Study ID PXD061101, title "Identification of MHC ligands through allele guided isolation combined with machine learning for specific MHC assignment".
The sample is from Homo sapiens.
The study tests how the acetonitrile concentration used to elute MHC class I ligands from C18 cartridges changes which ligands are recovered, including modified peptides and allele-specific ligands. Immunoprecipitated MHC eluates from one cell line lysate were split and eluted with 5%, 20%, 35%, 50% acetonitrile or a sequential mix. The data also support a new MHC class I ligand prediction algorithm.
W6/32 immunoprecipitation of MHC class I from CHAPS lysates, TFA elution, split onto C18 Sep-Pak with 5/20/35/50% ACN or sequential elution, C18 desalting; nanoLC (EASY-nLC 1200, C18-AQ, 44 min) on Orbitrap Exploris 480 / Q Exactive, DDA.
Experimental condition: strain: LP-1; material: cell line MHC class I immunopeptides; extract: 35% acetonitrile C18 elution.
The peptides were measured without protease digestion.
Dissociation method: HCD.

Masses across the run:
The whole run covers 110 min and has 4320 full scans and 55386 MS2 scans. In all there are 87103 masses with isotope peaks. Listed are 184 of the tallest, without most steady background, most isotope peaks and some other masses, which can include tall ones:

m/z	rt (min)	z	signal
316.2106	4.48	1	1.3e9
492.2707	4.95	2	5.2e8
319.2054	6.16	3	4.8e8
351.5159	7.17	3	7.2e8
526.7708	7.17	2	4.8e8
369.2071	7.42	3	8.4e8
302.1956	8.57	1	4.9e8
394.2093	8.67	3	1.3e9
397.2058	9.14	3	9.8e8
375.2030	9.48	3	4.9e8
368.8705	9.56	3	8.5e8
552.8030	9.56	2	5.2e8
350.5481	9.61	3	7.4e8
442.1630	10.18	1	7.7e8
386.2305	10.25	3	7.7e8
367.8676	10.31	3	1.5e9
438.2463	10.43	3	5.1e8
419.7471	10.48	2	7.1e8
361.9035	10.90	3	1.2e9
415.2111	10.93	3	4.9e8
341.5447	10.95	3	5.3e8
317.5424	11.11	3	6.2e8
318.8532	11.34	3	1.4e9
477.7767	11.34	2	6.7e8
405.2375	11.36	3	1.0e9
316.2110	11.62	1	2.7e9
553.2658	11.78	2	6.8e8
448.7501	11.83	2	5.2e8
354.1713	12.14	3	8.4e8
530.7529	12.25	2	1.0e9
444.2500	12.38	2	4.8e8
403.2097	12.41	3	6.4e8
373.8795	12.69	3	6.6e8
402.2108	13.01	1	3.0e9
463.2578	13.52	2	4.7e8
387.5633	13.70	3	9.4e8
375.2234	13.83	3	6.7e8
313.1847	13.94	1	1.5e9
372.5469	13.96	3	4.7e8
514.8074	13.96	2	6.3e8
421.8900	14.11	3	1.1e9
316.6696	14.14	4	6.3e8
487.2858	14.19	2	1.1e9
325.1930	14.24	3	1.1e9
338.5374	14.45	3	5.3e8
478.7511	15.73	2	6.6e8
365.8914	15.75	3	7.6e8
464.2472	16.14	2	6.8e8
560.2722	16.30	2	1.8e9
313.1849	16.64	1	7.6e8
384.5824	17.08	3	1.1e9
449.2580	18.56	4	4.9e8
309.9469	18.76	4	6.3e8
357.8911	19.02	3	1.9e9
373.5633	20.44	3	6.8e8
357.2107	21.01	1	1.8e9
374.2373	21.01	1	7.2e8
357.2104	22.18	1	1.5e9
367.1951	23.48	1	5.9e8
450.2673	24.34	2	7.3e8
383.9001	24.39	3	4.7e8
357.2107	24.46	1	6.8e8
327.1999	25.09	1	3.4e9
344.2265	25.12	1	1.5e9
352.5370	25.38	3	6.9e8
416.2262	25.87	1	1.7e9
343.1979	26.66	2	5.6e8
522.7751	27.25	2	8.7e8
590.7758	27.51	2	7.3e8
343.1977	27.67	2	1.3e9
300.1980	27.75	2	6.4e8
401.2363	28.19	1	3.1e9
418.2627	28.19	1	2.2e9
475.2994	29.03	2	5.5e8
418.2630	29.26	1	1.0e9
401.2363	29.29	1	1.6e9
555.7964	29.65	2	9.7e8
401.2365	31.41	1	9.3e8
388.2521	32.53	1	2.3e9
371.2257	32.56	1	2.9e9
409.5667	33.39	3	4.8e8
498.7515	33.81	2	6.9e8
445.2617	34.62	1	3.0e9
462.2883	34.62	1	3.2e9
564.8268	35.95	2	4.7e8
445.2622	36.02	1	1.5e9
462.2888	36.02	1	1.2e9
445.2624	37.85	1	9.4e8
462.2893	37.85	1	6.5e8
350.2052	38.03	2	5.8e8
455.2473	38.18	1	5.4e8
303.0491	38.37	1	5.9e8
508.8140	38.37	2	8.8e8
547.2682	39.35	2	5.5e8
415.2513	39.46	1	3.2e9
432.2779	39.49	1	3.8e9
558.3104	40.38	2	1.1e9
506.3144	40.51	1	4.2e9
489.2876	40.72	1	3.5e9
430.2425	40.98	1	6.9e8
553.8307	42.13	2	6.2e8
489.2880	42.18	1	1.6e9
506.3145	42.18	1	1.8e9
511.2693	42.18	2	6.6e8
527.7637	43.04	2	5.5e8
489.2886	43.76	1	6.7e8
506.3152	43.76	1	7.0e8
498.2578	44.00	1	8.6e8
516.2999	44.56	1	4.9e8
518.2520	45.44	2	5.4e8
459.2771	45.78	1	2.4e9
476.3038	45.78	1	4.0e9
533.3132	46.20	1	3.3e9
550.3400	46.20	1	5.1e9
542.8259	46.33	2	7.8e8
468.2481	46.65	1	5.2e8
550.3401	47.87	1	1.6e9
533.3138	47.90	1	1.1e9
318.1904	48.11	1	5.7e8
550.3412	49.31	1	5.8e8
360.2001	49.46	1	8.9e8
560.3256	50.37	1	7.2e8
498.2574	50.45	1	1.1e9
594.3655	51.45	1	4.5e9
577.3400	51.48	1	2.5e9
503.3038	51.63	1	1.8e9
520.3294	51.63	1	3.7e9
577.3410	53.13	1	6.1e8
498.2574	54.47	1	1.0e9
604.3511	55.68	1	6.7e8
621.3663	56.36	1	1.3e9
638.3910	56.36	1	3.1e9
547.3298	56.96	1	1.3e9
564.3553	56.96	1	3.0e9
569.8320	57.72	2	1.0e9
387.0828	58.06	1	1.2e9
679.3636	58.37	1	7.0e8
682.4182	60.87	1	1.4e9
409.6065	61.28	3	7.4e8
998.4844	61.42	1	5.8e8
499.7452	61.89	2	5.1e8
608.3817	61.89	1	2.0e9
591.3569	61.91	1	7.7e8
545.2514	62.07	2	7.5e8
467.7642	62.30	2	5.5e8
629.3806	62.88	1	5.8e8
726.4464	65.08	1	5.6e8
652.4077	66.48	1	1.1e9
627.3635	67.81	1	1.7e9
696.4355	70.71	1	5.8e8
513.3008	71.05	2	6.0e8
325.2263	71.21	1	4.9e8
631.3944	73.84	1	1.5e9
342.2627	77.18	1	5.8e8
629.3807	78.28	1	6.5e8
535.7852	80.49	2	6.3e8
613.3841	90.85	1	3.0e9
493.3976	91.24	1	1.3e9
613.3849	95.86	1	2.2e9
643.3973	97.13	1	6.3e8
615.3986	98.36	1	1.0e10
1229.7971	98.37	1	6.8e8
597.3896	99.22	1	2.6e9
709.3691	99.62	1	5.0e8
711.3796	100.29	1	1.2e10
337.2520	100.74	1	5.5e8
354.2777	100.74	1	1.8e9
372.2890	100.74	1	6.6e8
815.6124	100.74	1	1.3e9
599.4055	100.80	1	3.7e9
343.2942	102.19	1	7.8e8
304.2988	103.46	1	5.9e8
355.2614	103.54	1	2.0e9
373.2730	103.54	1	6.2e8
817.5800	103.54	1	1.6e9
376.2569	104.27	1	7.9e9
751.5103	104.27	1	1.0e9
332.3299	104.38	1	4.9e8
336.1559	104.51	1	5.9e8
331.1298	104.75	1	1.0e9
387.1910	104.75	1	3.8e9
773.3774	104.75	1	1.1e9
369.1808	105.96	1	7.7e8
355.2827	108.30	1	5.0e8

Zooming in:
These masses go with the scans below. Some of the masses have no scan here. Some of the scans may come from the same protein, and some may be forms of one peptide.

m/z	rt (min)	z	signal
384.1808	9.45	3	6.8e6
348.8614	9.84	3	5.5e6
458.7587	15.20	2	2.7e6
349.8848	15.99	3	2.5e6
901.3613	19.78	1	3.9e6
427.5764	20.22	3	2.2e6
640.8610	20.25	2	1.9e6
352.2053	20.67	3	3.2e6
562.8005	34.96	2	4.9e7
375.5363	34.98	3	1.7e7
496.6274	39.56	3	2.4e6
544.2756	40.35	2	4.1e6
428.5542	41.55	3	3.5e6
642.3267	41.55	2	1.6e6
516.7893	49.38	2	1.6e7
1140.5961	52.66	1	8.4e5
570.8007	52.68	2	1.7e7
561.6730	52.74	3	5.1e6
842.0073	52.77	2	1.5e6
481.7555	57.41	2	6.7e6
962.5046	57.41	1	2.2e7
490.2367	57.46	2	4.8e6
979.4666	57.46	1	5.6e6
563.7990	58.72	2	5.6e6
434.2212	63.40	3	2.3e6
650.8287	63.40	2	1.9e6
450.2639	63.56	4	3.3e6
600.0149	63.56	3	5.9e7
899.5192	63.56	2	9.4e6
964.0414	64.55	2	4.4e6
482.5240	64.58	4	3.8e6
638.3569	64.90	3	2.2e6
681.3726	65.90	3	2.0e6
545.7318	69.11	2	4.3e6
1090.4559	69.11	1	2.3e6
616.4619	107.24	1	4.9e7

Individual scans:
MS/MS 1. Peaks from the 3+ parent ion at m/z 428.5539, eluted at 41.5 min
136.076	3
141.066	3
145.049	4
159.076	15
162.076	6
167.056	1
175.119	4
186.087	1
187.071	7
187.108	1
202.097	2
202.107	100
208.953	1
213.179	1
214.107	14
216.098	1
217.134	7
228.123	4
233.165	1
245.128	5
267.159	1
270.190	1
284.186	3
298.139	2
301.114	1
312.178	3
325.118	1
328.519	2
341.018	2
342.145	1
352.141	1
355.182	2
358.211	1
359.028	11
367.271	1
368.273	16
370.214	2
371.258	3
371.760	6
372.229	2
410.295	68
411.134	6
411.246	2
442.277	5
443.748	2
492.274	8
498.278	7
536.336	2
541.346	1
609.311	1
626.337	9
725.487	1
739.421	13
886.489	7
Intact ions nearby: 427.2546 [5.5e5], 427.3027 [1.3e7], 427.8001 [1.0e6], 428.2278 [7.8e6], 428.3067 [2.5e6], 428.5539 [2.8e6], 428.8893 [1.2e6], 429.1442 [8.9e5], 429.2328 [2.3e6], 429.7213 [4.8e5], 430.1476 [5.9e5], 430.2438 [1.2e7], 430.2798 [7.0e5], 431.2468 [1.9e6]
Assignment: DANPFLQSVHR (firm, 99%)
Marked peaks:
* 159.076 = a2
* 175.119 = y1
* 187.071 = b2
* 301.114 = b3
* 312.178 = y2
* 328.519 = y8^3
* 358.211 = internal-PFL
* 370.214 = y6^2
* 411.246 = y3
* 443.748 = y7^2
* 492.274 = y8^2
* 498.278 = y4
* 609.311 = y5-NH3
* 626.337 = y5
* 739.421 = y6
* 886.489 = y7

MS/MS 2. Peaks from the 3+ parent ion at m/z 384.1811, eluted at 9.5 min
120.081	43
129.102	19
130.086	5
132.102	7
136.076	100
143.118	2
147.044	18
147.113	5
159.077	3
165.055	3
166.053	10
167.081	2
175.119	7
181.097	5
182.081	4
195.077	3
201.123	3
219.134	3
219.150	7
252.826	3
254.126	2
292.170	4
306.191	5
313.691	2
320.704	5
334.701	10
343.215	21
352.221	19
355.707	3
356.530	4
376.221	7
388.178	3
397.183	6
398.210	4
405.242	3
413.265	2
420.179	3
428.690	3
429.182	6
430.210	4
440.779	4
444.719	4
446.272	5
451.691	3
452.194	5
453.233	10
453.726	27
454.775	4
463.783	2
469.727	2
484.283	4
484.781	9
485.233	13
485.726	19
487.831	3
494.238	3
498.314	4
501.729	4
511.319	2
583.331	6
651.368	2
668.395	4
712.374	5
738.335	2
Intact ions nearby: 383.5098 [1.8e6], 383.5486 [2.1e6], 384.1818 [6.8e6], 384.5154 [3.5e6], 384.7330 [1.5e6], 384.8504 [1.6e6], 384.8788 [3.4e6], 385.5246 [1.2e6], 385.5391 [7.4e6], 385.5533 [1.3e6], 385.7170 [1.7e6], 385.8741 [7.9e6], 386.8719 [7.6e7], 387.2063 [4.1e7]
Assignment: YQM[Oxidation]EHRASL (firm, 99%)
Marked peaks:
* 132.102 = y1
* 136.076 = Y immonium
* 201.123 = y2-H2O
* 219.134 = y2
* 292.170 = y5^2
* 398.210 = y7-CH4SO^2
* 430.210 = y7^2
* 446.272 = y4
* 485.233 = y8-H2O^2
* 485.726 = y8-NH3^2
* 494.238 = y8^2
* 583.331 = y5
* 712.374 = y6

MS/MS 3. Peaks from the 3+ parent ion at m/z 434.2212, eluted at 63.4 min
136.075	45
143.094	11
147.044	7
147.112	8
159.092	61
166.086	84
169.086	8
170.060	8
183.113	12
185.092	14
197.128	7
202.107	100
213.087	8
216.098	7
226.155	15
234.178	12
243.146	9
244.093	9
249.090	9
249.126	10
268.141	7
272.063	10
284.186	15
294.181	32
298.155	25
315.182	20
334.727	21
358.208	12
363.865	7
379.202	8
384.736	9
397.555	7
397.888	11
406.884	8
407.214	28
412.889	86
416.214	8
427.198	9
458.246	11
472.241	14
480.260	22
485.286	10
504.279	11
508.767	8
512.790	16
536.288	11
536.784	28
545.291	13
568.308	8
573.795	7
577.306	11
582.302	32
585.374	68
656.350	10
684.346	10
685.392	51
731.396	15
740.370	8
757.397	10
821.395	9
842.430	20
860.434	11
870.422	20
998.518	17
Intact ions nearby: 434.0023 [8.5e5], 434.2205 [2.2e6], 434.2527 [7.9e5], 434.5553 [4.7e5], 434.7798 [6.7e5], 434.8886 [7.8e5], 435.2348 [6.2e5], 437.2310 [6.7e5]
Assignment: M[Oxidation]EQRLFWKF (firm, 99%)
Marked peaks:
* 159.092 = W immonium
* 166.086 = y1
* 213.087 = b2-CH4SO
* 249.090 = a2
* 294.181 = y2
* 412.889 = parent-CH4SO^3
* 480.260 = y3
* 504.279 = y7-NH3^2
* 512.790 = y7^2
* 568.308 = y8-H2O^2
* 577.306 = y8^2
* 757.397 = b6-CH4SO
* 821.395 = b6

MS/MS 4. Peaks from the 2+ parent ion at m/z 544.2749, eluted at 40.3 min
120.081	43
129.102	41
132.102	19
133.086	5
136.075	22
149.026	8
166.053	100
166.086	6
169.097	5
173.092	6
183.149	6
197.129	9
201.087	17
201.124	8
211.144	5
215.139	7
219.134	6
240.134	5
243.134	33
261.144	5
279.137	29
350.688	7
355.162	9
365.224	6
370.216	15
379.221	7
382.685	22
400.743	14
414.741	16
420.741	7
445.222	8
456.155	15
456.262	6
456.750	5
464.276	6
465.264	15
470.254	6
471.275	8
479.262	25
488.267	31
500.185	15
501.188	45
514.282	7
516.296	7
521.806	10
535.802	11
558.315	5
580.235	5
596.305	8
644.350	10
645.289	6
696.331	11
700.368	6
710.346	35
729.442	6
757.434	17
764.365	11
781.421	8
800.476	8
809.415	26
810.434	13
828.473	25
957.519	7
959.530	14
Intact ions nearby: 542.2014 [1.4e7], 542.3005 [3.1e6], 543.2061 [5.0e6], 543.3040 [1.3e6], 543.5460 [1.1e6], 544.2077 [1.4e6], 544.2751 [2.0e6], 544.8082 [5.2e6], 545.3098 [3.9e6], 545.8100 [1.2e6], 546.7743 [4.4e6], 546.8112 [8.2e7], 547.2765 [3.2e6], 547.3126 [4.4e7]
Assignment: LPAADQNVIM[Oxidation] (firm, 99%)
Marked peaks:
* 166.053 = y1
* 183.149 = a2
* 211.144 = b2
* 215.139 = y2-CH4SO
* 240.134 = internal-PAA
* 279.137 = y2
* 355.162 = internal-PAAD
* 596.305 = b6
* 710.346 = b7
* 781.421 = a8
* 809.415 = b8

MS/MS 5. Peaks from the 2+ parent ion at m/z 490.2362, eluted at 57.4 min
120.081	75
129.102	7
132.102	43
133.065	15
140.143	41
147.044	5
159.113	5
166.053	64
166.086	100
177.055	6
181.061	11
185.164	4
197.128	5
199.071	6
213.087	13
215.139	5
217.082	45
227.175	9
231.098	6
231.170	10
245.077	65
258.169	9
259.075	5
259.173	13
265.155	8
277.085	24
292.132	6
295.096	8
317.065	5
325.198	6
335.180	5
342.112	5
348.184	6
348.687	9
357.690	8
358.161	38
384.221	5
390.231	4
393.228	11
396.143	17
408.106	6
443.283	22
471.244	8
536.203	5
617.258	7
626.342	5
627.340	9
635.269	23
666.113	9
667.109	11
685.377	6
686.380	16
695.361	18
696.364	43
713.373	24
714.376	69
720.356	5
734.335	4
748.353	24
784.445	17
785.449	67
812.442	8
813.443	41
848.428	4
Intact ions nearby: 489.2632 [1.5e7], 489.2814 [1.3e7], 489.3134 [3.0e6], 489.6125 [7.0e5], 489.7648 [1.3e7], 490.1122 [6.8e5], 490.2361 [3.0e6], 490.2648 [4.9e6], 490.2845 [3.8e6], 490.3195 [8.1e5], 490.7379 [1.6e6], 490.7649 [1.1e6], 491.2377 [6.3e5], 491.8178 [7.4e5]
Assignment: DELLLTEM[Oxidation] (firm, 99%)
Marked peaks:
* 166.053 = y1
* 217.082 = a2
* 231.098 = y2-CH4SO
* 245.077 = b2
* 277.085 = y2-H2O
* 295.096 = y2
* 358.161 = b3
* 396.143 = y3
* 471.244 = b4
* 685.377 = b6

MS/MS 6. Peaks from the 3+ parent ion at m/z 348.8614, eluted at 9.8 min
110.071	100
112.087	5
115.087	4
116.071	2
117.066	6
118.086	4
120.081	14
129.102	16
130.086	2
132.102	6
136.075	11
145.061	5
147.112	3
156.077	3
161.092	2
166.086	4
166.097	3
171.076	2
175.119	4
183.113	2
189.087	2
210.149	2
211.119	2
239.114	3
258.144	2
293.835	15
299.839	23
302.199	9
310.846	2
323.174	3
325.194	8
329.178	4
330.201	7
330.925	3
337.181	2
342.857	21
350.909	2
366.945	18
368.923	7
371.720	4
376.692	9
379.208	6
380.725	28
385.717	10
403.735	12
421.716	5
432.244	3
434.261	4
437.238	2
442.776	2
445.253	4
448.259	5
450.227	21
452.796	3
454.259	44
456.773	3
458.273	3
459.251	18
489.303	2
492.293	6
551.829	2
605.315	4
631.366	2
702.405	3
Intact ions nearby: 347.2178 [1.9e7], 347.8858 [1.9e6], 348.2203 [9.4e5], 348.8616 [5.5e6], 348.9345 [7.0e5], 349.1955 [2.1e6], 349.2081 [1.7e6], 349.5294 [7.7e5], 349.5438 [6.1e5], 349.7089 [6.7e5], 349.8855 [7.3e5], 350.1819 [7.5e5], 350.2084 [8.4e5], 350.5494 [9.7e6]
Assignment: HTSARIGRF (good, 90%)
Marked peaks:
* 110.071 = H immonium
* 112.087 = R-NH3 immonium
* 120.081 = F immonium
* 161.092 = internal-TS-CO
* 166.086 = y1
* 171.076 = internal-TS-H2O
* 189.087 = internal-TS
* 211.119 = a2
* 239.114 = b2
* 342.857 = parent-H2O^3
* 379.208 = y3
* 403.735 = y7^2
* 445.253 = y8-H2O^2
* 454.259 = y8^2
* 492.293 = y4
* 631.366 = y5-NH3
* 702.405 = y6-NH3

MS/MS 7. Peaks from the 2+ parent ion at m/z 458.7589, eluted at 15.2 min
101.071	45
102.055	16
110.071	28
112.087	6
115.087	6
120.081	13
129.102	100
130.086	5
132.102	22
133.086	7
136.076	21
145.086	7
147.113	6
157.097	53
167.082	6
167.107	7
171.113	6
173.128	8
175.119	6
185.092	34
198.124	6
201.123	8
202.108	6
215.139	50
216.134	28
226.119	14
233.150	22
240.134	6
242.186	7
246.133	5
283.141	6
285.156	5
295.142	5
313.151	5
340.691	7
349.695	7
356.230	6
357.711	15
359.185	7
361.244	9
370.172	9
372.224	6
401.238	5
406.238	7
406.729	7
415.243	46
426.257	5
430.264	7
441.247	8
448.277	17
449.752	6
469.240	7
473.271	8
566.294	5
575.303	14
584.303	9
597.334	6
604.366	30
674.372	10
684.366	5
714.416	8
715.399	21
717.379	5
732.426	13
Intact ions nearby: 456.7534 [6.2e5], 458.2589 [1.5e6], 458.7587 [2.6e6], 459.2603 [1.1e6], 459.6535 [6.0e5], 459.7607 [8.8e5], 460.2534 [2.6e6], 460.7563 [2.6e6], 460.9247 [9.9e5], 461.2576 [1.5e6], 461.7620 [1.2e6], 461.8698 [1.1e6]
Assignment: SPQGVSKTL (firm, 99%)
Marked peaks:
* 101.071 = Q immonium
* 132.102 = y1
* 157.097 = a2
* 167.082 = b2-H2O
* 185.092 = b2
* 198.124 = internal-PQ-CO
* 215.139 = y2-H2O
* 216.134 = internal-SK
* 226.119 = internal-PQ
* 233.150 = y2
* 283.141 = internal-PQG
* 285.156 = a3
* 295.142 = b3-H2O
* 313.151 = b3
* 357.711 = y7-H2O^2
* 361.244 = y3
* 370.172 = b4
* 372.224 = internal-GVSK
* 406.238 = y8-H2O^2
* 406.729 = y8-NH3^2
* 415.243 = y8^2
* 430.264 = y4-H2O
* 441.247 = a5
* 448.277 = y4
* 449.752 = parent-H2O^2
* 469.240 = b5
* 597.334 = internal-PQGVSK
* 604.366 = y6
* 684.366 = b7
* 714.416 = y7-H2O
* 715.399 = y7-NH3
* 732.426 = y7

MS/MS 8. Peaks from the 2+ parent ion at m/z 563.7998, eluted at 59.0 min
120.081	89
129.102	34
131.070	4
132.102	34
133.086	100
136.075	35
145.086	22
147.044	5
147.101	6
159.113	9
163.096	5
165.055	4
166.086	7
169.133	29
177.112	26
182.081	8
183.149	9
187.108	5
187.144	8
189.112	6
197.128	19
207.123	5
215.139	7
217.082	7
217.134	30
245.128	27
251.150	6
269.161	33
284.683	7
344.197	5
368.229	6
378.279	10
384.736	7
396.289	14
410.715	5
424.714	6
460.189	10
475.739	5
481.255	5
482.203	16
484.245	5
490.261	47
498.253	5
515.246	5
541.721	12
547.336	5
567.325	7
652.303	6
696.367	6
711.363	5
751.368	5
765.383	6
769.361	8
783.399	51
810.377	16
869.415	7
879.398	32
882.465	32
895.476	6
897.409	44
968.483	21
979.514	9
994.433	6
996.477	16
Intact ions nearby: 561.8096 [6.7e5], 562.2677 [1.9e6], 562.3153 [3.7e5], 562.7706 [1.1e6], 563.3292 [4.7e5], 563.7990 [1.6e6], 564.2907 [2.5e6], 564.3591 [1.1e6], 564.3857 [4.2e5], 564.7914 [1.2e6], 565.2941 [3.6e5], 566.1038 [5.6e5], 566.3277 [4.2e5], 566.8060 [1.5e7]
Assignment: FPVSEAQVHL (firm, 99%)
Marked peaks:
* 120.081 = F immonium
* 132.102 = y1
* 217.134 = a2
* 245.128 = b2
* 251.150 = y2-H2O
* 269.161 = y2
* 344.197 = b3
* 368.229 = y3
* 481.255 = y9-H2O^2
* 490.261 = y9^2
* 498.253 = b9^2
* 567.325 = y5
* 696.367 = y6
* 765.383 = y7-H2O
* 783.399 = y7
* 882.465 = y8
* 979.514 = y9

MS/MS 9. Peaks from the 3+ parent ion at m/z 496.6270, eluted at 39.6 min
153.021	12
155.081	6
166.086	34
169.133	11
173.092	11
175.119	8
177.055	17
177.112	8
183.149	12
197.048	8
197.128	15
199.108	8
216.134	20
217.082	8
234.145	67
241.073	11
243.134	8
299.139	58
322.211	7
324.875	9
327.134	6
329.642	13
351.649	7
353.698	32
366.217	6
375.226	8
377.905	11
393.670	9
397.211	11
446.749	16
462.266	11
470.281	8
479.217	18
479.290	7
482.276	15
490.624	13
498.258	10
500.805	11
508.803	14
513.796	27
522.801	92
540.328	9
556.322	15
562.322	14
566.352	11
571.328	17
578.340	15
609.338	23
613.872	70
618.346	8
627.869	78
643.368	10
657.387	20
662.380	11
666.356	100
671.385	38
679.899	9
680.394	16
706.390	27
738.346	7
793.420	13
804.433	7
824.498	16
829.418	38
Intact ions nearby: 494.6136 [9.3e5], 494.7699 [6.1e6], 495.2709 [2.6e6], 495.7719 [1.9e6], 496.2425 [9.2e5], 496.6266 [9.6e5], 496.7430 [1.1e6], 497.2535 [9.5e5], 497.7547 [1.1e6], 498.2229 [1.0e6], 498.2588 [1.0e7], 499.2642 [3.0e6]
Assignment: RIRSFPLSSPISK (firm, 99%)
Marked peaks:
* 216.134 = y2-H2O
* 234.145 = y2
* 366.217 = y7^2
* 470.281 = b8-H2O^2
* 490.624 = parent-H2O^3
* 513.796 = b9-H2O^2
* 522.801 = b9^2
* 562.322 = b10-H2O^2
* 571.328 = b10^2
* 618.346 = y6
* 627.869 = b11^2
* 643.368 = b5-NH3
* 657.387 = y12-H2O^2
* 662.380 = b12-H2O^2
* 671.385 = b12^2

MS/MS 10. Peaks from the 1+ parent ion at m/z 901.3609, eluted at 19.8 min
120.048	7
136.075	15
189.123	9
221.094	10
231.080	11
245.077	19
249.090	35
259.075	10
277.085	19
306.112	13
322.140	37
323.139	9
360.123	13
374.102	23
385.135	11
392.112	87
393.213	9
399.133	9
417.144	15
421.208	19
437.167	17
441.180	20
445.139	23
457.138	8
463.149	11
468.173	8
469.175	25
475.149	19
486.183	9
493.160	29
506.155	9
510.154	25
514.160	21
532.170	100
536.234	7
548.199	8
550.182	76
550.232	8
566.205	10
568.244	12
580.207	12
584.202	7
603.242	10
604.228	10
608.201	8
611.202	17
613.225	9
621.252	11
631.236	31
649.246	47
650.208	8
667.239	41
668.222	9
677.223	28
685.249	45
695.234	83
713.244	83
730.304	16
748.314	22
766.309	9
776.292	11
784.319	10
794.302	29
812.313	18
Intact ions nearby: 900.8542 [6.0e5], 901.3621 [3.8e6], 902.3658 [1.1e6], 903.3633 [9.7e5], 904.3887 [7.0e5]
Assignment: DEM[Oxidation]TGYVA (firm, 99%)
Marked peaks:
* 136.075 = Y immonium
* 189.123 = y2
* 221.094 = internal-GY
* 231.080 = internal-M[Oxidation]T-H2O
* 245.077 = b2
* 249.090 = internal-M[Oxidation]T
* 259.075 = internal-EM[Oxidation]-H2O
* 277.085 = internal-EM[Oxidation]
* 306.112 = internal-M[Oxidation]TG
* 322.140 = internal-TGY
* 392.112 = b3
* 421.208 = internal-TGYV
* 469.175 = internal-M[Oxidation]TGY
* 475.149 = b4-H2O
* 486.183 = b5-CH4SO
* 493.160 = b4
* 532.170 = b5-H2O
* 550.182 = b5
* 649.246 = b6-CH4SO
* 685.249 = a6
* 695.234 = b6-H2O
* 713.244 = b6
* 748.314 = b7-CH4SO
* 784.319 = a7
* 794.302 = b7-H2O
* 812.313 = b7

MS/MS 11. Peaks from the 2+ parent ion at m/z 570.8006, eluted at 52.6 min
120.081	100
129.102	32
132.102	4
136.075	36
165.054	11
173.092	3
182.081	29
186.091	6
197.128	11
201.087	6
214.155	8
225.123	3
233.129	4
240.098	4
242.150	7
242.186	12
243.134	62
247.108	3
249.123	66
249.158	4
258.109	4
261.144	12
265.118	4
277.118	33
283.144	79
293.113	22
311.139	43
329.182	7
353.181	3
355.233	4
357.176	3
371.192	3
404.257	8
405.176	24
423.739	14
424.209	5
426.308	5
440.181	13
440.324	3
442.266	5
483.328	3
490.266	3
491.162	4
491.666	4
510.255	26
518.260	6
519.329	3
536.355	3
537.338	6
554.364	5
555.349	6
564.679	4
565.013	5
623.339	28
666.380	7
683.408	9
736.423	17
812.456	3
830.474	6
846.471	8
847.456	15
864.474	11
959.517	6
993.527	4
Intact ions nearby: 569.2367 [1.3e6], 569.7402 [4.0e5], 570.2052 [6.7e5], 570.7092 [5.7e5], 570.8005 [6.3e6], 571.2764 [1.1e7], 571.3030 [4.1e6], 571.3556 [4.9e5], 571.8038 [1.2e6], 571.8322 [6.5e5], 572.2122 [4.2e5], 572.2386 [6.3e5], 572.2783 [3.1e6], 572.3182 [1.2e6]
Assignment: FEQILKAEY (firm, 99%)
Marked peaks:
* 120.081 = F immonium
* 136.075 = Y immonium
* 173.092 = internal-AE-CO
* 182.081 = y1
* 201.087 = internal-AE
* 214.155 = internal-QI-CO
* 240.098 = internal-EQ-H2O
* 242.150 = internal-QI
* 242.186 = internal-LK
* 249.123 = a2
* 258.109 = internal-EQ
* 277.118 = b2
* 293.113 = y2-H2O
* 329.182 = internal-KAE
* 353.181 = internal-EQI-H2O
* 355.233 = internal-QIL
* 371.192 = internal-EQI
* 405.176 = b3
* 423.739 = y7-H2O^2
* 426.308 = internal-ILKA
* 442.266 = internal-LKAE
* 483.328 = internal-QILK
* 490.266 = a4
* 510.255 = y4
* 518.260 = b4
* 623.339 = y5
* 736.423 = y6
* 830.474 = b7
* 846.471 = y7-H2O
* 847.456 = y7-NH3
* 864.474 = y7
* 959.517 = b8
* 993.527 = y8

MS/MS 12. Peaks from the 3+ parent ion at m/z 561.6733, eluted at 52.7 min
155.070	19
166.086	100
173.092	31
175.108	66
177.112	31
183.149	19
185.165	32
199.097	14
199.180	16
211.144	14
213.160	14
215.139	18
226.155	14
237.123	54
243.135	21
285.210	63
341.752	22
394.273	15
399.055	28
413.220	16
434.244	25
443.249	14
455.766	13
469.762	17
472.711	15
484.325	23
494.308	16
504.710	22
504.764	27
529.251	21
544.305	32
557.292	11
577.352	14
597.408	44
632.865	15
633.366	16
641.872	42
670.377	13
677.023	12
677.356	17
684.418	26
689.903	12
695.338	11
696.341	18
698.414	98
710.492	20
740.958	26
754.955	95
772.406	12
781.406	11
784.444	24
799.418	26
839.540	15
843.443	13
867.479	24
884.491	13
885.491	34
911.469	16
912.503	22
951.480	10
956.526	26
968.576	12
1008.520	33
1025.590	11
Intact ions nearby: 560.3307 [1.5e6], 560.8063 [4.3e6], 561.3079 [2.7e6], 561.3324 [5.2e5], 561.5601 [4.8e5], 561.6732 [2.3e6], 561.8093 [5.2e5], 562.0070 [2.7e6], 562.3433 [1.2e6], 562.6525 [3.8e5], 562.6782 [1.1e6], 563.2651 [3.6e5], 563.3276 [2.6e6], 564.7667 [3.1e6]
Assignment: KKNIILEEGKEILVG (firm, 99%)
Marked peaks:
* 175.108 = y2
* 484.325 = b4
* 577.352 = b10^2
* 597.408 = b5
* 632.865 = b11-H2O^2
* 633.366 = b11-H2O^2 13C
* 641.872 = b11^2
* 689.903 = b12-NH3^2
* 698.414 = b12^2
* 710.492 = b6
* 754.955 = b13^2
* 839.540 = b7
* 968.576 = b8
* 1025.590 = b9

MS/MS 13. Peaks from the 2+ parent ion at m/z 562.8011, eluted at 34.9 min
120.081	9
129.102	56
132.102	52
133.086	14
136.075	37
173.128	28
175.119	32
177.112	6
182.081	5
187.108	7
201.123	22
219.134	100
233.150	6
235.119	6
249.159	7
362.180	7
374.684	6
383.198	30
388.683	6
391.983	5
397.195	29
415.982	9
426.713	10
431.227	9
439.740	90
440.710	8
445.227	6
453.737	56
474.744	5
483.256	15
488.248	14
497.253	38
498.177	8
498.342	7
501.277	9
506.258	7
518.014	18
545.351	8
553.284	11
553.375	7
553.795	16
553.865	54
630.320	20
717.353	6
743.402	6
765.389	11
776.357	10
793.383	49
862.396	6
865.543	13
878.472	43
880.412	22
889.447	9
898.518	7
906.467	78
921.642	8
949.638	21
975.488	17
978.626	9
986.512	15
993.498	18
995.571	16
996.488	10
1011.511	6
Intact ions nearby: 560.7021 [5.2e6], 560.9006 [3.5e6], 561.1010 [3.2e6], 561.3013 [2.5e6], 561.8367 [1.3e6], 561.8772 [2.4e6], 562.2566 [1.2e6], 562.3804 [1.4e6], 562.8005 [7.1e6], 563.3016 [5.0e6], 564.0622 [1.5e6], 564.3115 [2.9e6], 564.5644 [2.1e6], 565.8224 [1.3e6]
Assignment: KTRDEYLSL (firm, 99%)
Marked peaks:
* 132.102 = y1
* 136.075 = Y immonium
* 201.123 = y2-H2O
* 219.134 = y2
* 388.683 = b6-NH3^2
* 397.195 = b6^2
* 445.227 = b7-NH3^2
* 453.737 = b7^2
* 488.248 = b8-H2O^2
* 497.253 = b8^2
* 501.277 = b4
* 553.795 = parent-H2O^2
* 630.320 = b5
* 765.389 = a6
* 776.357 = b6-NH3
* 793.383 = b6
* 878.472 = a7
* 889.447 = b7-NH3
* 906.467 = b7
* 975.488 = b8-H2O
* 993.498 = b8

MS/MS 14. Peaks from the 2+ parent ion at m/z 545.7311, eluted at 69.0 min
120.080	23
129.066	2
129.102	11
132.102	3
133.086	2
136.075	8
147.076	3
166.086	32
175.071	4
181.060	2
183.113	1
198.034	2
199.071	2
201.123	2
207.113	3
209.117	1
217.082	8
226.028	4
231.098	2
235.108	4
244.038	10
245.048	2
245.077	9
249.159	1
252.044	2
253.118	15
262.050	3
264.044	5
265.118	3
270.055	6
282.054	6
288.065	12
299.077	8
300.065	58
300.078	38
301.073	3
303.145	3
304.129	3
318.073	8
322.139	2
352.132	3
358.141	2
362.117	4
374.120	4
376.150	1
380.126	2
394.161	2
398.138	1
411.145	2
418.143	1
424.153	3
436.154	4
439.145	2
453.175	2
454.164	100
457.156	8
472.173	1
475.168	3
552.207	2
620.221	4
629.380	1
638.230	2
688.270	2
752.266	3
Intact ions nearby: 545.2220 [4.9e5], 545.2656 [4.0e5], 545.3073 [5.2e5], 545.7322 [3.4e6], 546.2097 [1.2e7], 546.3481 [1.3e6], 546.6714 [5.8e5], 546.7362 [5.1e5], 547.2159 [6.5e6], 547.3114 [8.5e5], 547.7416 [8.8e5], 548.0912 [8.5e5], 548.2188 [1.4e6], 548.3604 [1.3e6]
Assignment: DEETYLSSF (firm, 99%)
Marked peaks:
* 120.080 = F immonium
* 136.075 = Y immonium
* 166.086 = y1
* 217.082 = a2
* 235.108 = y2-H2O
* 245.077 = b2
* 253.118 = y2
* 322.139 = y3-H2O
* 374.120 = b3
* 376.150 = internal-ETY-H2O
* 394.161 = internal-ETY
* 457.156 = b4-H2O
* 475.168 = b4
* 620.221 = b5-H2O
* 638.230 = b5

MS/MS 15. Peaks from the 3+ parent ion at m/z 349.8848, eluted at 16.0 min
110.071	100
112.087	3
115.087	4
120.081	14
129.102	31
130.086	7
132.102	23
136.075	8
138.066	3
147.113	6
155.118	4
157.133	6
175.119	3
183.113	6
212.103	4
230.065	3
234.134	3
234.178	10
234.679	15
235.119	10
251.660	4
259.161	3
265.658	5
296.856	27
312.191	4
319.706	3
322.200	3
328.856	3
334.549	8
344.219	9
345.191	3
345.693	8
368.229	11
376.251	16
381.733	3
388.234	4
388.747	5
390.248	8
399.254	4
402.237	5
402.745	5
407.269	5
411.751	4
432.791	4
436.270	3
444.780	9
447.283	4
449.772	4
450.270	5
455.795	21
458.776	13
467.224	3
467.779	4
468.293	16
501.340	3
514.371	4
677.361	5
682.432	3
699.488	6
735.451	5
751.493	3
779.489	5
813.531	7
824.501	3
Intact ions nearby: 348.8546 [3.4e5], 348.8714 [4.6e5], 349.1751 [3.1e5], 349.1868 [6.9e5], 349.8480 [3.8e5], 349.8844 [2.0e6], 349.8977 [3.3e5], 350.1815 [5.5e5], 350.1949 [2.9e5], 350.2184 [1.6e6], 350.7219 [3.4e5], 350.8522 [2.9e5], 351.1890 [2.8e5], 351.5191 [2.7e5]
Assignment: HPNGKRLLI (firm, 99%)
Marked peaks:
* 110.071 = H immonium
* 112.087 = R-NH3 immonium
* 132.102 = y1
* 235.119 = b2
* 345.693 = b6^2
* 402.237 = b7^2
* 407.269 = y7^2
* 447.283 = y8-NH3^2
* 449.772 = b8-H2O^2
* 455.795 = y8^2
* 458.776 = b8^2
* 514.371 = y4
* 699.488 = y6
* 813.531 = y7

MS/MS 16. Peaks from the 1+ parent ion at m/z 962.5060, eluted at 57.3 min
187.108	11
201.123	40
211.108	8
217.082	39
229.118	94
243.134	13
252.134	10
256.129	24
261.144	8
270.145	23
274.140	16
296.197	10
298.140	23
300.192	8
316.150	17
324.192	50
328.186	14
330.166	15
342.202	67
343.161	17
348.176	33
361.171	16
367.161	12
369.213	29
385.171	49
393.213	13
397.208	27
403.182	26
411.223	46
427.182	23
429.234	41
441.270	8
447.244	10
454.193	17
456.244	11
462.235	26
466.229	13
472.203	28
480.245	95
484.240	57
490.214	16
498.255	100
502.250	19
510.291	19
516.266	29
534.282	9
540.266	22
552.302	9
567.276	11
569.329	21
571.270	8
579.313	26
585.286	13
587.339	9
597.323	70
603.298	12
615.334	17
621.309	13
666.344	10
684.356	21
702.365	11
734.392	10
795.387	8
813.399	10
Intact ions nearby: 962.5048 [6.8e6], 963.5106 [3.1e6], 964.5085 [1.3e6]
Assignment: EVISSVSEL (firm, 99%)
Marked peaks:
* 187.108 = internal-SV
* 201.123 = a2
* 217.082 = internal-SE
* 229.118 = b2
* 243.134 = y2-H2O
* 256.129 = internal-SSV-H2O
* 261.144 = y2
* 274.140 = internal-SSV
* 298.140 = internal-VSE-H2O
* 300.192 = internal-VIS
* 316.150 = internal-VSE
* 330.166 = y3-H2O
* 342.202 = b3
* 348.176 = y3
* 361.171 = internal-SSVS
* 403.182 = internal-SVSE
* 411.223 = b4-H2O
* 429.234 = b4
* 447.244 = y4
* 498.255 = b5-H2O
* 516.266 = b5
* 534.282 = y5
* 587.339 = a6
* 597.323 = b6-H2O
* 603.298 = y6-H2O
* 615.334 = b6
* 621.309 = y6
* 684.356 = b7-H2O
* 702.365 = b7
* 734.392 = y7
* 813.399 = b8-H2O

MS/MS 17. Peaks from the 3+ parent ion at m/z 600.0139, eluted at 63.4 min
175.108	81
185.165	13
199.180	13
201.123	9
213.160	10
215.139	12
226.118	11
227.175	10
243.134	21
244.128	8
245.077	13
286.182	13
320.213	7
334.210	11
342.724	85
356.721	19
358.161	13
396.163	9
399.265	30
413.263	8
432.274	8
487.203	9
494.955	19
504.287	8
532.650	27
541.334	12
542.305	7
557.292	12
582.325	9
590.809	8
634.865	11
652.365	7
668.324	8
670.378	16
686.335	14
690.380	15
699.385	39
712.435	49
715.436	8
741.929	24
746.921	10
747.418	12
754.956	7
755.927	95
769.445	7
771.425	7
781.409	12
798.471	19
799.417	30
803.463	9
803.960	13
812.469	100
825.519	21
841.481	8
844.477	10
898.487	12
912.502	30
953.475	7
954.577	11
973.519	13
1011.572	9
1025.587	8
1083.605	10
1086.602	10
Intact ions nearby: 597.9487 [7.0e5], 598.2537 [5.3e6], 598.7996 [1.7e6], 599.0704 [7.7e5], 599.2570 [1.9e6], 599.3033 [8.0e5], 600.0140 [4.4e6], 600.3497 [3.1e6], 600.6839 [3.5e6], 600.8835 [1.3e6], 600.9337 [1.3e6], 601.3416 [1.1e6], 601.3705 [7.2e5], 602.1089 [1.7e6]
Against scan 12, this peptide measures about 115.02 Da heavier. Recurring here: scan 12's y2. Moved by the same mass, divided by the ion's charge: scan 12's b5 to 712.435 (b6 here), b6 to 825.519 (b7 here), b8 to 1083.605 (b9 here), b10^2 to 634.865 (b11^2 here), b11^2 to 699.385 (b12^2 here).
Assignment: DKKNIILEEGKEILVG (firm, 99%)
Marked peaks:
* 175.108 = y2
* 185.165 = internal-LV-CO
* 199.180 = internal-II-CO
* 213.160 = internal-LV
* 215.139 = internal-LE-CO
* 226.118 = b2-H2O
* 227.175 = internal-II
* 243.134 = internal-LE
* 244.128 = b2
* 356.721 = b6^2
* 413.263 = b7^2
* 542.305 = b9^2
* 582.325 = b5-NH3
* 634.865 = b11^2
* 690.380 = b12-H2O^2
* 699.385 = b12^2
* 712.435 = b6
* 715.436 = y7
* 746.921 = b13-H2O^2
* 747.418 = b13-NH3^2
* 755.927 = b13^2
* 769.445 = y14-NH3^2
* 803.463 = b14-H2O^2
* 803.960 = b14-NH3^2
* 812.469 = b14^2
* 825.519 = b7
* 844.477 = y8
* 973.519 = y9
* 1083.605 = b9
* 1086.602 = y10

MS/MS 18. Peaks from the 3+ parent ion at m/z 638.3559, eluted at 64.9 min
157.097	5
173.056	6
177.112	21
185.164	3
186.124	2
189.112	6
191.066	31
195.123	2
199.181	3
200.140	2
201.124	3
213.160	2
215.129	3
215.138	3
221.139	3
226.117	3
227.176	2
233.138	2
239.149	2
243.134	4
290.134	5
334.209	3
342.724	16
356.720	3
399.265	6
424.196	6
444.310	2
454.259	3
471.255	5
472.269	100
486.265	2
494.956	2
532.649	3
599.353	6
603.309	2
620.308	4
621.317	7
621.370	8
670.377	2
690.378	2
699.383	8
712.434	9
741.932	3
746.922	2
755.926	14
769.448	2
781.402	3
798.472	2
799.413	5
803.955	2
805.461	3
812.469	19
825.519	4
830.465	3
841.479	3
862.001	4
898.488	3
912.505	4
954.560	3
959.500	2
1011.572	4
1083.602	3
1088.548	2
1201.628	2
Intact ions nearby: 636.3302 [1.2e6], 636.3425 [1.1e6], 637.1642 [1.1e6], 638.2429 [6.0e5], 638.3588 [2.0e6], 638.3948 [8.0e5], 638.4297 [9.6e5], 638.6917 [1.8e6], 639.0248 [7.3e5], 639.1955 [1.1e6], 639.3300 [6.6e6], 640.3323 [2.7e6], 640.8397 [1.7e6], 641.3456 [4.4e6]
Compared with scan 17, the neutral mass is about 115.03 Da heavier. Recurring here: that scan's b6, b6^2, b7, b9, b12^2, b13^2 and b14^2. Shifted by that mass: that scan's y2 to 290.134 (y3 here), y7 to 830.465 (y8 here), y8 to 959.500 (y9 here), y9 to 1088.548 (y10 here), y10 to 1201.628 (y11 here).
Assignment: DKKNIILEEGKEILVGD (firm, 99%)
Marked peaks:
* 173.056 = y2-H2O
* 191.066 = y2
* 226.117 = b2-H2O
* 290.134 = y3
* 356.720 = b6^2
* 471.255 = y9-H2O^2
* 486.265 = b4
* 599.353 = b5
* 690.378 = b12-H2O^2
* 699.383 = b12^2
* 712.434 = b6
* 746.922 = b13-H2O^2
* 755.926 = b13^2
* 803.955 = b14-NH3^2
* 812.469 = b14^2
* 825.519 = b7
* 830.465 = y8
* 862.001 = b15^2
* 954.560 = b8
* 959.500 = y9
* 1083.602 = b9
* 1088.548 = y10
* 1201.628 = y11

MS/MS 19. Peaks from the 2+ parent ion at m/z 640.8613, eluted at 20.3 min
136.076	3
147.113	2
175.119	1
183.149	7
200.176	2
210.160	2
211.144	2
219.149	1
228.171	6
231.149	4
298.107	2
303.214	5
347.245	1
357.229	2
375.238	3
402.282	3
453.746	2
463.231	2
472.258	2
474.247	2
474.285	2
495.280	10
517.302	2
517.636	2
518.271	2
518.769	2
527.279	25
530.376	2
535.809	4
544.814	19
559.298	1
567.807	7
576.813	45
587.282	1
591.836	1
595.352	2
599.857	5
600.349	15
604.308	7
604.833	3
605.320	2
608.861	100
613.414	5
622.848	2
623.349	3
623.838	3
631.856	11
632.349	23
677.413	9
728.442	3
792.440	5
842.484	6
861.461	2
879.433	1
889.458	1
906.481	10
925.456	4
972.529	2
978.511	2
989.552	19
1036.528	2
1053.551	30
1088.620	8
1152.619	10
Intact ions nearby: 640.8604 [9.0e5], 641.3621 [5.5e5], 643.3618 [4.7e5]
Assignment: KVFNDM[Oxidation]KVRK (firm, 99%)
Marked peaks:
* 147.113 = y1
* 200.176 = a2
* 210.160 = b2-H2O
* 211.144 = b2-NH3
* 228.171 = b2
* 303.214 = y2
* 347.245 = a3
* 357.229 = b3-H2O
* 375.238 = b3
* 402.282 = y3
* 453.746 = y7^2
* 472.258 = b4-NH3
* 495.280 = y8-CH4SO^2
* 518.271 = y8-H2O^2
* 518.769 = y8-NH3^2
* 527.279 = y8^2
* 530.376 = y4
* 544.814 = y9-CH4SO^2
* 559.298 = b9-NH3^2
* 567.807 = b9^2
* 576.813 = y9^2
* 587.282 = b5-NH3
* 604.308 = b5
* 608.861 = parent-CH4SO^2
* 613.414 = y5-CH4SO
* 631.856 = parent-H2O^2
* 632.349 = parent-NH3^2
* 677.413 = y5
* 728.442 = y6-CH4SO
* 792.440 = y6
* 842.484 = y7-CH4SO
* 879.433 = b7
* 889.458 = y7-NH3
* 906.481 = y7
* 978.511 = b8
* 989.552 = y8-CH4SO
* 1036.528 = y8-NH3
* 1053.551 = y8
* 1088.620 = y9-CH4SO
* 1152.619 = y9

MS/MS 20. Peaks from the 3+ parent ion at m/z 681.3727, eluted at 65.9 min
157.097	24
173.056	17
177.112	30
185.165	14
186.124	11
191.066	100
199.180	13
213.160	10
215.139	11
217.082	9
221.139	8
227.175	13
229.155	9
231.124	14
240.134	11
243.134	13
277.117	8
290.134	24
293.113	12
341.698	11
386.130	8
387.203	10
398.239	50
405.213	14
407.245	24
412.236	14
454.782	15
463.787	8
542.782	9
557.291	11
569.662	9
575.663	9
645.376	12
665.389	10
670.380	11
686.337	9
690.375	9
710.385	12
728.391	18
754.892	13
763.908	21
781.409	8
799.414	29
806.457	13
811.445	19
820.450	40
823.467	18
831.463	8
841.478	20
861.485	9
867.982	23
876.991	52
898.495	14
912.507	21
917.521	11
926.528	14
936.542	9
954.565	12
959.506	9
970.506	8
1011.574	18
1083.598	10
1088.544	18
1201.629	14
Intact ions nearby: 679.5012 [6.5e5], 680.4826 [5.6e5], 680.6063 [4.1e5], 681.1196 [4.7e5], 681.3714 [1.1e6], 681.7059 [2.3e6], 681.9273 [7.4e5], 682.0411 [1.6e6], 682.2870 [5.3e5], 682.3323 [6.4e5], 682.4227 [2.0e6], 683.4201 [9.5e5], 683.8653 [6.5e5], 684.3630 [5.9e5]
Compared with scan 18, the neutral mass is about 129.05 Da heavier. Recurring here: scan 18's y2, y3, y9, y10 and y11. Moved by the same mass, divided by the ion's charge: scan 18's b5 to 728.391 (b6 here), b6 to 841.478 (b7 here), b7 to 954.565 (b8 here), b8 to 1083.598 (b9 here), b12^2 to 763.908 (b13^2 here).
Assignment: EDKKNIILEEGKEILVGD (good, 90%)
Marked peaks:
* 157.097 = internal-VG
* 173.056 = y2-H2O
* 185.165 = internal-LV-CO
* 186.124 = internal-GK
* 191.066 = y2
* 199.180 = internal-II-CO
* 213.160 = internal-LV
* 215.139 = internal-LE-CO
* 217.082 = a2
* 227.175 = internal-II
* 243.134 = internal-LE
* 290.134 = y3
* 412.236 = b7-H2O^2
* 690.375 = b12-H2O^2
* 710.385 = b6-H2O
* 728.391 = b6
* 754.892 = b13-H2O^2
* 763.908 = b13^2
* 811.445 = b14-H2O^2
* 820.450 = b14^2
* 823.467 = b7-H2O
* 841.478 = b7
* 867.982 = b15-H2O^2
* 876.991 = b15^2
* 917.521 = b16-H2O^2
* 926.528 = b16^2
* 936.542 = b8-H2O
* 954.565 = b8
* 959.506 = y9
* 1083.598 = b9
* 1088.544 = y10
* 1201.629 = y11

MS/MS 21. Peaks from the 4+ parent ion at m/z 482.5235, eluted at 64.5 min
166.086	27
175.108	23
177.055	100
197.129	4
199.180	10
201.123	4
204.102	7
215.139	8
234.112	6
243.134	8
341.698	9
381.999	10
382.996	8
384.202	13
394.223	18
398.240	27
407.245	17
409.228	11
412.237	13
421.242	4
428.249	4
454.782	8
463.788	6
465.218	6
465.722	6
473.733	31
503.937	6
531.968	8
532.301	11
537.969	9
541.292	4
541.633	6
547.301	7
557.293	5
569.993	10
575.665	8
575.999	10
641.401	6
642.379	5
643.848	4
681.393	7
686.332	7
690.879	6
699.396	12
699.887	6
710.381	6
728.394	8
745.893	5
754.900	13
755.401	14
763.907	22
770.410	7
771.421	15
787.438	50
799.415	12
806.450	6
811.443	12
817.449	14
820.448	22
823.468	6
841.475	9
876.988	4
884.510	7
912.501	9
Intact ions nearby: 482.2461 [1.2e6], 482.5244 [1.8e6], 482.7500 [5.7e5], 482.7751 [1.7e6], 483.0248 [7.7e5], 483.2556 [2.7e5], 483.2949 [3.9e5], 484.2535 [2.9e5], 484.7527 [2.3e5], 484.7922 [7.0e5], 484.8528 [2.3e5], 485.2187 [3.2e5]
Compared with scan 20, this peptide measures about 115.03 Da lighter. The peaks in common include scan 20's b6, b7, b13^2, b14^2 and b15^2. Moved by the same mass: scan 20's y3 to 175.108 (y2 here).
Assignment: EDKKNIILEEGKEILVG (good, 90%)
Marked peaks:
* 175.108 = y2
* 412.237 = b7-H2O^2
* 421.242 = b7^2
* 428.249 = internal-GKEI
* 547.301 = b14^3
* 710.381 = b6-H2O
* 728.394 = b6
* 754.900 = b13-H2O^2
* 755.401 = b13-H2O^2 13C
* 763.907 = b13^2
* 811.443 = b14-H2O^2
* 820.448 = b14^2
* 823.468 = b7-H2O
* 841.475 = b7
* 876.988 = b15^2

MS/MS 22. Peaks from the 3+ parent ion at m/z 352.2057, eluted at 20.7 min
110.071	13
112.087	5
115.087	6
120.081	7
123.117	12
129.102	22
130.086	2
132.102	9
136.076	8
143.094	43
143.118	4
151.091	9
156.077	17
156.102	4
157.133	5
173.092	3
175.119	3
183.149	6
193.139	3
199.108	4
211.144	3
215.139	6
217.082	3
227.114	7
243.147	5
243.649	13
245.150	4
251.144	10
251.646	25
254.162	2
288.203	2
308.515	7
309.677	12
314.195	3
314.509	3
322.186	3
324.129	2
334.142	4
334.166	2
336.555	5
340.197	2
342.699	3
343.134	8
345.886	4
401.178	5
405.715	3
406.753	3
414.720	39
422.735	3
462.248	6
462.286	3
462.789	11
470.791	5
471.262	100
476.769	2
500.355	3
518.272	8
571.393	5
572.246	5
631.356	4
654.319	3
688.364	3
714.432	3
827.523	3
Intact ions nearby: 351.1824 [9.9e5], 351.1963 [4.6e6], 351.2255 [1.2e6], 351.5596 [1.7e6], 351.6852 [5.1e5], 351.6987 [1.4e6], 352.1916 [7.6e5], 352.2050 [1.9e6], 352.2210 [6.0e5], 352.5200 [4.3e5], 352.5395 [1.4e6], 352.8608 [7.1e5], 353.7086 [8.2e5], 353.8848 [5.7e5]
Assignment: IPREAAERL (firm, 98%)
Marked peaks:
* 112.087 = R-NH3 immonium
* 132.102 = y1
* 175.119 = b3-H2O^2
* 183.149 = a2
* 211.144 = b2
* 288.203 = y2
* 314.509 = y8^3
* 422.735 = y7^2
* 471.262 = y8^2
* 654.319 = internal-PREAAE
* 688.364 = y6

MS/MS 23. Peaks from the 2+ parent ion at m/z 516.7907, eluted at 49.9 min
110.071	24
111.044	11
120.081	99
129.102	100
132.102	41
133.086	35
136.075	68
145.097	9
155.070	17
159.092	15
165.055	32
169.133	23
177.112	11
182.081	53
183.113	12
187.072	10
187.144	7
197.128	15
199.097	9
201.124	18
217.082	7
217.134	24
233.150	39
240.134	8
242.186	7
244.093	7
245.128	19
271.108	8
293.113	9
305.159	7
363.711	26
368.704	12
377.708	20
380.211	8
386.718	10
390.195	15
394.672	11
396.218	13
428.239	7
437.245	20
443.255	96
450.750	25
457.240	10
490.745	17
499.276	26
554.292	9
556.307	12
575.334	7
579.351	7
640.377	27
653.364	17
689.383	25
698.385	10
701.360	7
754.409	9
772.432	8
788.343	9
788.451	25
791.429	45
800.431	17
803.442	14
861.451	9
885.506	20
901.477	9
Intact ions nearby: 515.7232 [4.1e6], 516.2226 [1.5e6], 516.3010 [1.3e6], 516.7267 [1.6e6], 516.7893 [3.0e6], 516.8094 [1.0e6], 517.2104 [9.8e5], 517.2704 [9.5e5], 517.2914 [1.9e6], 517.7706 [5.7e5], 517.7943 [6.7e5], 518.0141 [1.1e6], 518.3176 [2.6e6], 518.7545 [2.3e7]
Assignment: FPVNKDVTL (firm, 99%)
Marked peaks:
* 120.081 = F immonium
* 132.102 = y1
* 217.134 = a2
* 233.150 = y2
* 245.128 = b2
* 443.255 = y8^2
* 457.240 = internal-VNKD
* 554.292 = internal-PVNKD
* 575.334 = y5
* 653.364 = internal-PVNKDV
* 689.383 = y6
* 701.360 = b6
* 772.432 = a7
* 788.451 = y7
* 800.431 = b7
* 885.506 = y8
* 901.477 = b8

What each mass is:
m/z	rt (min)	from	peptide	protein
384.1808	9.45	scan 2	YQM[Oxidation]EHRASL	NCKIPSD
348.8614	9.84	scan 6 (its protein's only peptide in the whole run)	HTSARIGRF	NICN1 (rests on one peptide)
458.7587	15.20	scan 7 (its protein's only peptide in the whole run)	SPQGVSKTL	RFTN1 (rests on one peptide)
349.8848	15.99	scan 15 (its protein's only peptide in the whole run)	HPNGKRLLI	AHI1 (rests on one peptide)
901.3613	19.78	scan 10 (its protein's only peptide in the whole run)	DEM[Oxidation]TGYVA	MAPK14 (rests on one peptide)
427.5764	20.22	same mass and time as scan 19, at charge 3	KVFNDM[Oxidation]KVRK	CFL1 (or a close relative)
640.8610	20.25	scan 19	KVFNDM[Oxidation]KVRK	CFL1 (or a close relative)
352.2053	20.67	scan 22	IPREAAERL	NCOA6
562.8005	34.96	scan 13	KTRDEYLSL	MED15
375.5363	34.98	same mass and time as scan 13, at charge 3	KTRDEYLSL	MED15
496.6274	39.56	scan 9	RIRSFPLSSPISK	MDN1
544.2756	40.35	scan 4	LPAADQNVIM[Oxidation]	NCKIPSD
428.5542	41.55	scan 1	DANPFLQSVHR	MED15
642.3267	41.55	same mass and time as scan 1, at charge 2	DANPFLQSVHR	MED15
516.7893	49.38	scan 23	FPVNKDVTL	NCOA6
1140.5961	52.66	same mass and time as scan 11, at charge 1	FEQILKAEY	CAMK1D (or a close relative)
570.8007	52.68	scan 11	FEQILKAEY	CAMK1D (or a close relative)
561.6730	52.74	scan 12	KKNIILEEGKEILVG	CFL1
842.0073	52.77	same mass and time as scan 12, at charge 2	KKNIILEEGKEILVG	CFL1
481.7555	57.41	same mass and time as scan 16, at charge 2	EVISSVSEL	MDN1
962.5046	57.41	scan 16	EVISSVSEL	MDN1
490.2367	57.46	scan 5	DELLLTEM[Oxidation]	MTREX
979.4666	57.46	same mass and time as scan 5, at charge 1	DELLLTEM[Oxidation]	MTREX
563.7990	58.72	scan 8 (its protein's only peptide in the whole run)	FPVSEAQVHL	ICAM1 (rests on one peptide)
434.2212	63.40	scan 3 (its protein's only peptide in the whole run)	M[Oxidation]EQRLFWKF	JTB (rests on one peptide)
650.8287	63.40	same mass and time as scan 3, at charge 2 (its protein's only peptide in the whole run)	M[Oxidation]EQRLFWKF	JTB (rests on one peptide)
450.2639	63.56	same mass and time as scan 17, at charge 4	DKKNIILEEGKEILVG	CFL1
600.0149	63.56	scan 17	DKKNIILEEGKEILVG	CFL1
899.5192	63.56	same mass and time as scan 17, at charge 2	DKKNIILEEGKEILVG	CFL1
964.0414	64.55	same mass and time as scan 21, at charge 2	EDKKNIILEEGKEILVG	CFL1
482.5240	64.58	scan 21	EDKKNIILEEGKEILVG	CFL1
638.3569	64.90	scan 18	DKKNIILEEGKEILVGD	CFL1
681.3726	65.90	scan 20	EDKKNIILEEGKEILVGD	CFL1
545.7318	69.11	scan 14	DEETYLSSF	MTREX
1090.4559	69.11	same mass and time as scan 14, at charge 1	DEETYLSSF	MTREX
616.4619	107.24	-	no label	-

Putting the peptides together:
- Scans 1 and 13: 2 peptides of Mediator of RNA polymerase II transcription subunit 15 (MED15, Q96RN5). These scans cover residues 50-58 and 744-754 of its 788 residues.
- Scans 2 and 4: 2 peptides of NCK-interacting protein with SH3 domain (NCKIPSD, Q9NZQ3). These scans cover residues 448-456 and 565-574 of its 722 residues.
- Scans 5 and 14: 2 peptides of Exosome RNA helicase MTR4 (MTREX, P42285). These scans cover residues 884-891 and 954-962 of its 1042 residues.
- Scans 9 and 16: 2 peptides of Midasin (MDN1, Q9NU22). These scans cover residues 3760-3772 and 4090-4098 of its 5596 residues.
- Scans 12, 17, 18, 19, 20 and 21: 6 peptides of Cofilin-1 (CFL1, P23528). These scans cover residues 13-22 and 42-59 of its 166 residues. 1 of the peptides could also come from a close relative.
- Scans 22 and 23: 2 peptides of Nuclear receptor coactivator 6 (NCOA6, Q14686). These scans cover residues 100-108 and 874-882 of its 2063 residues.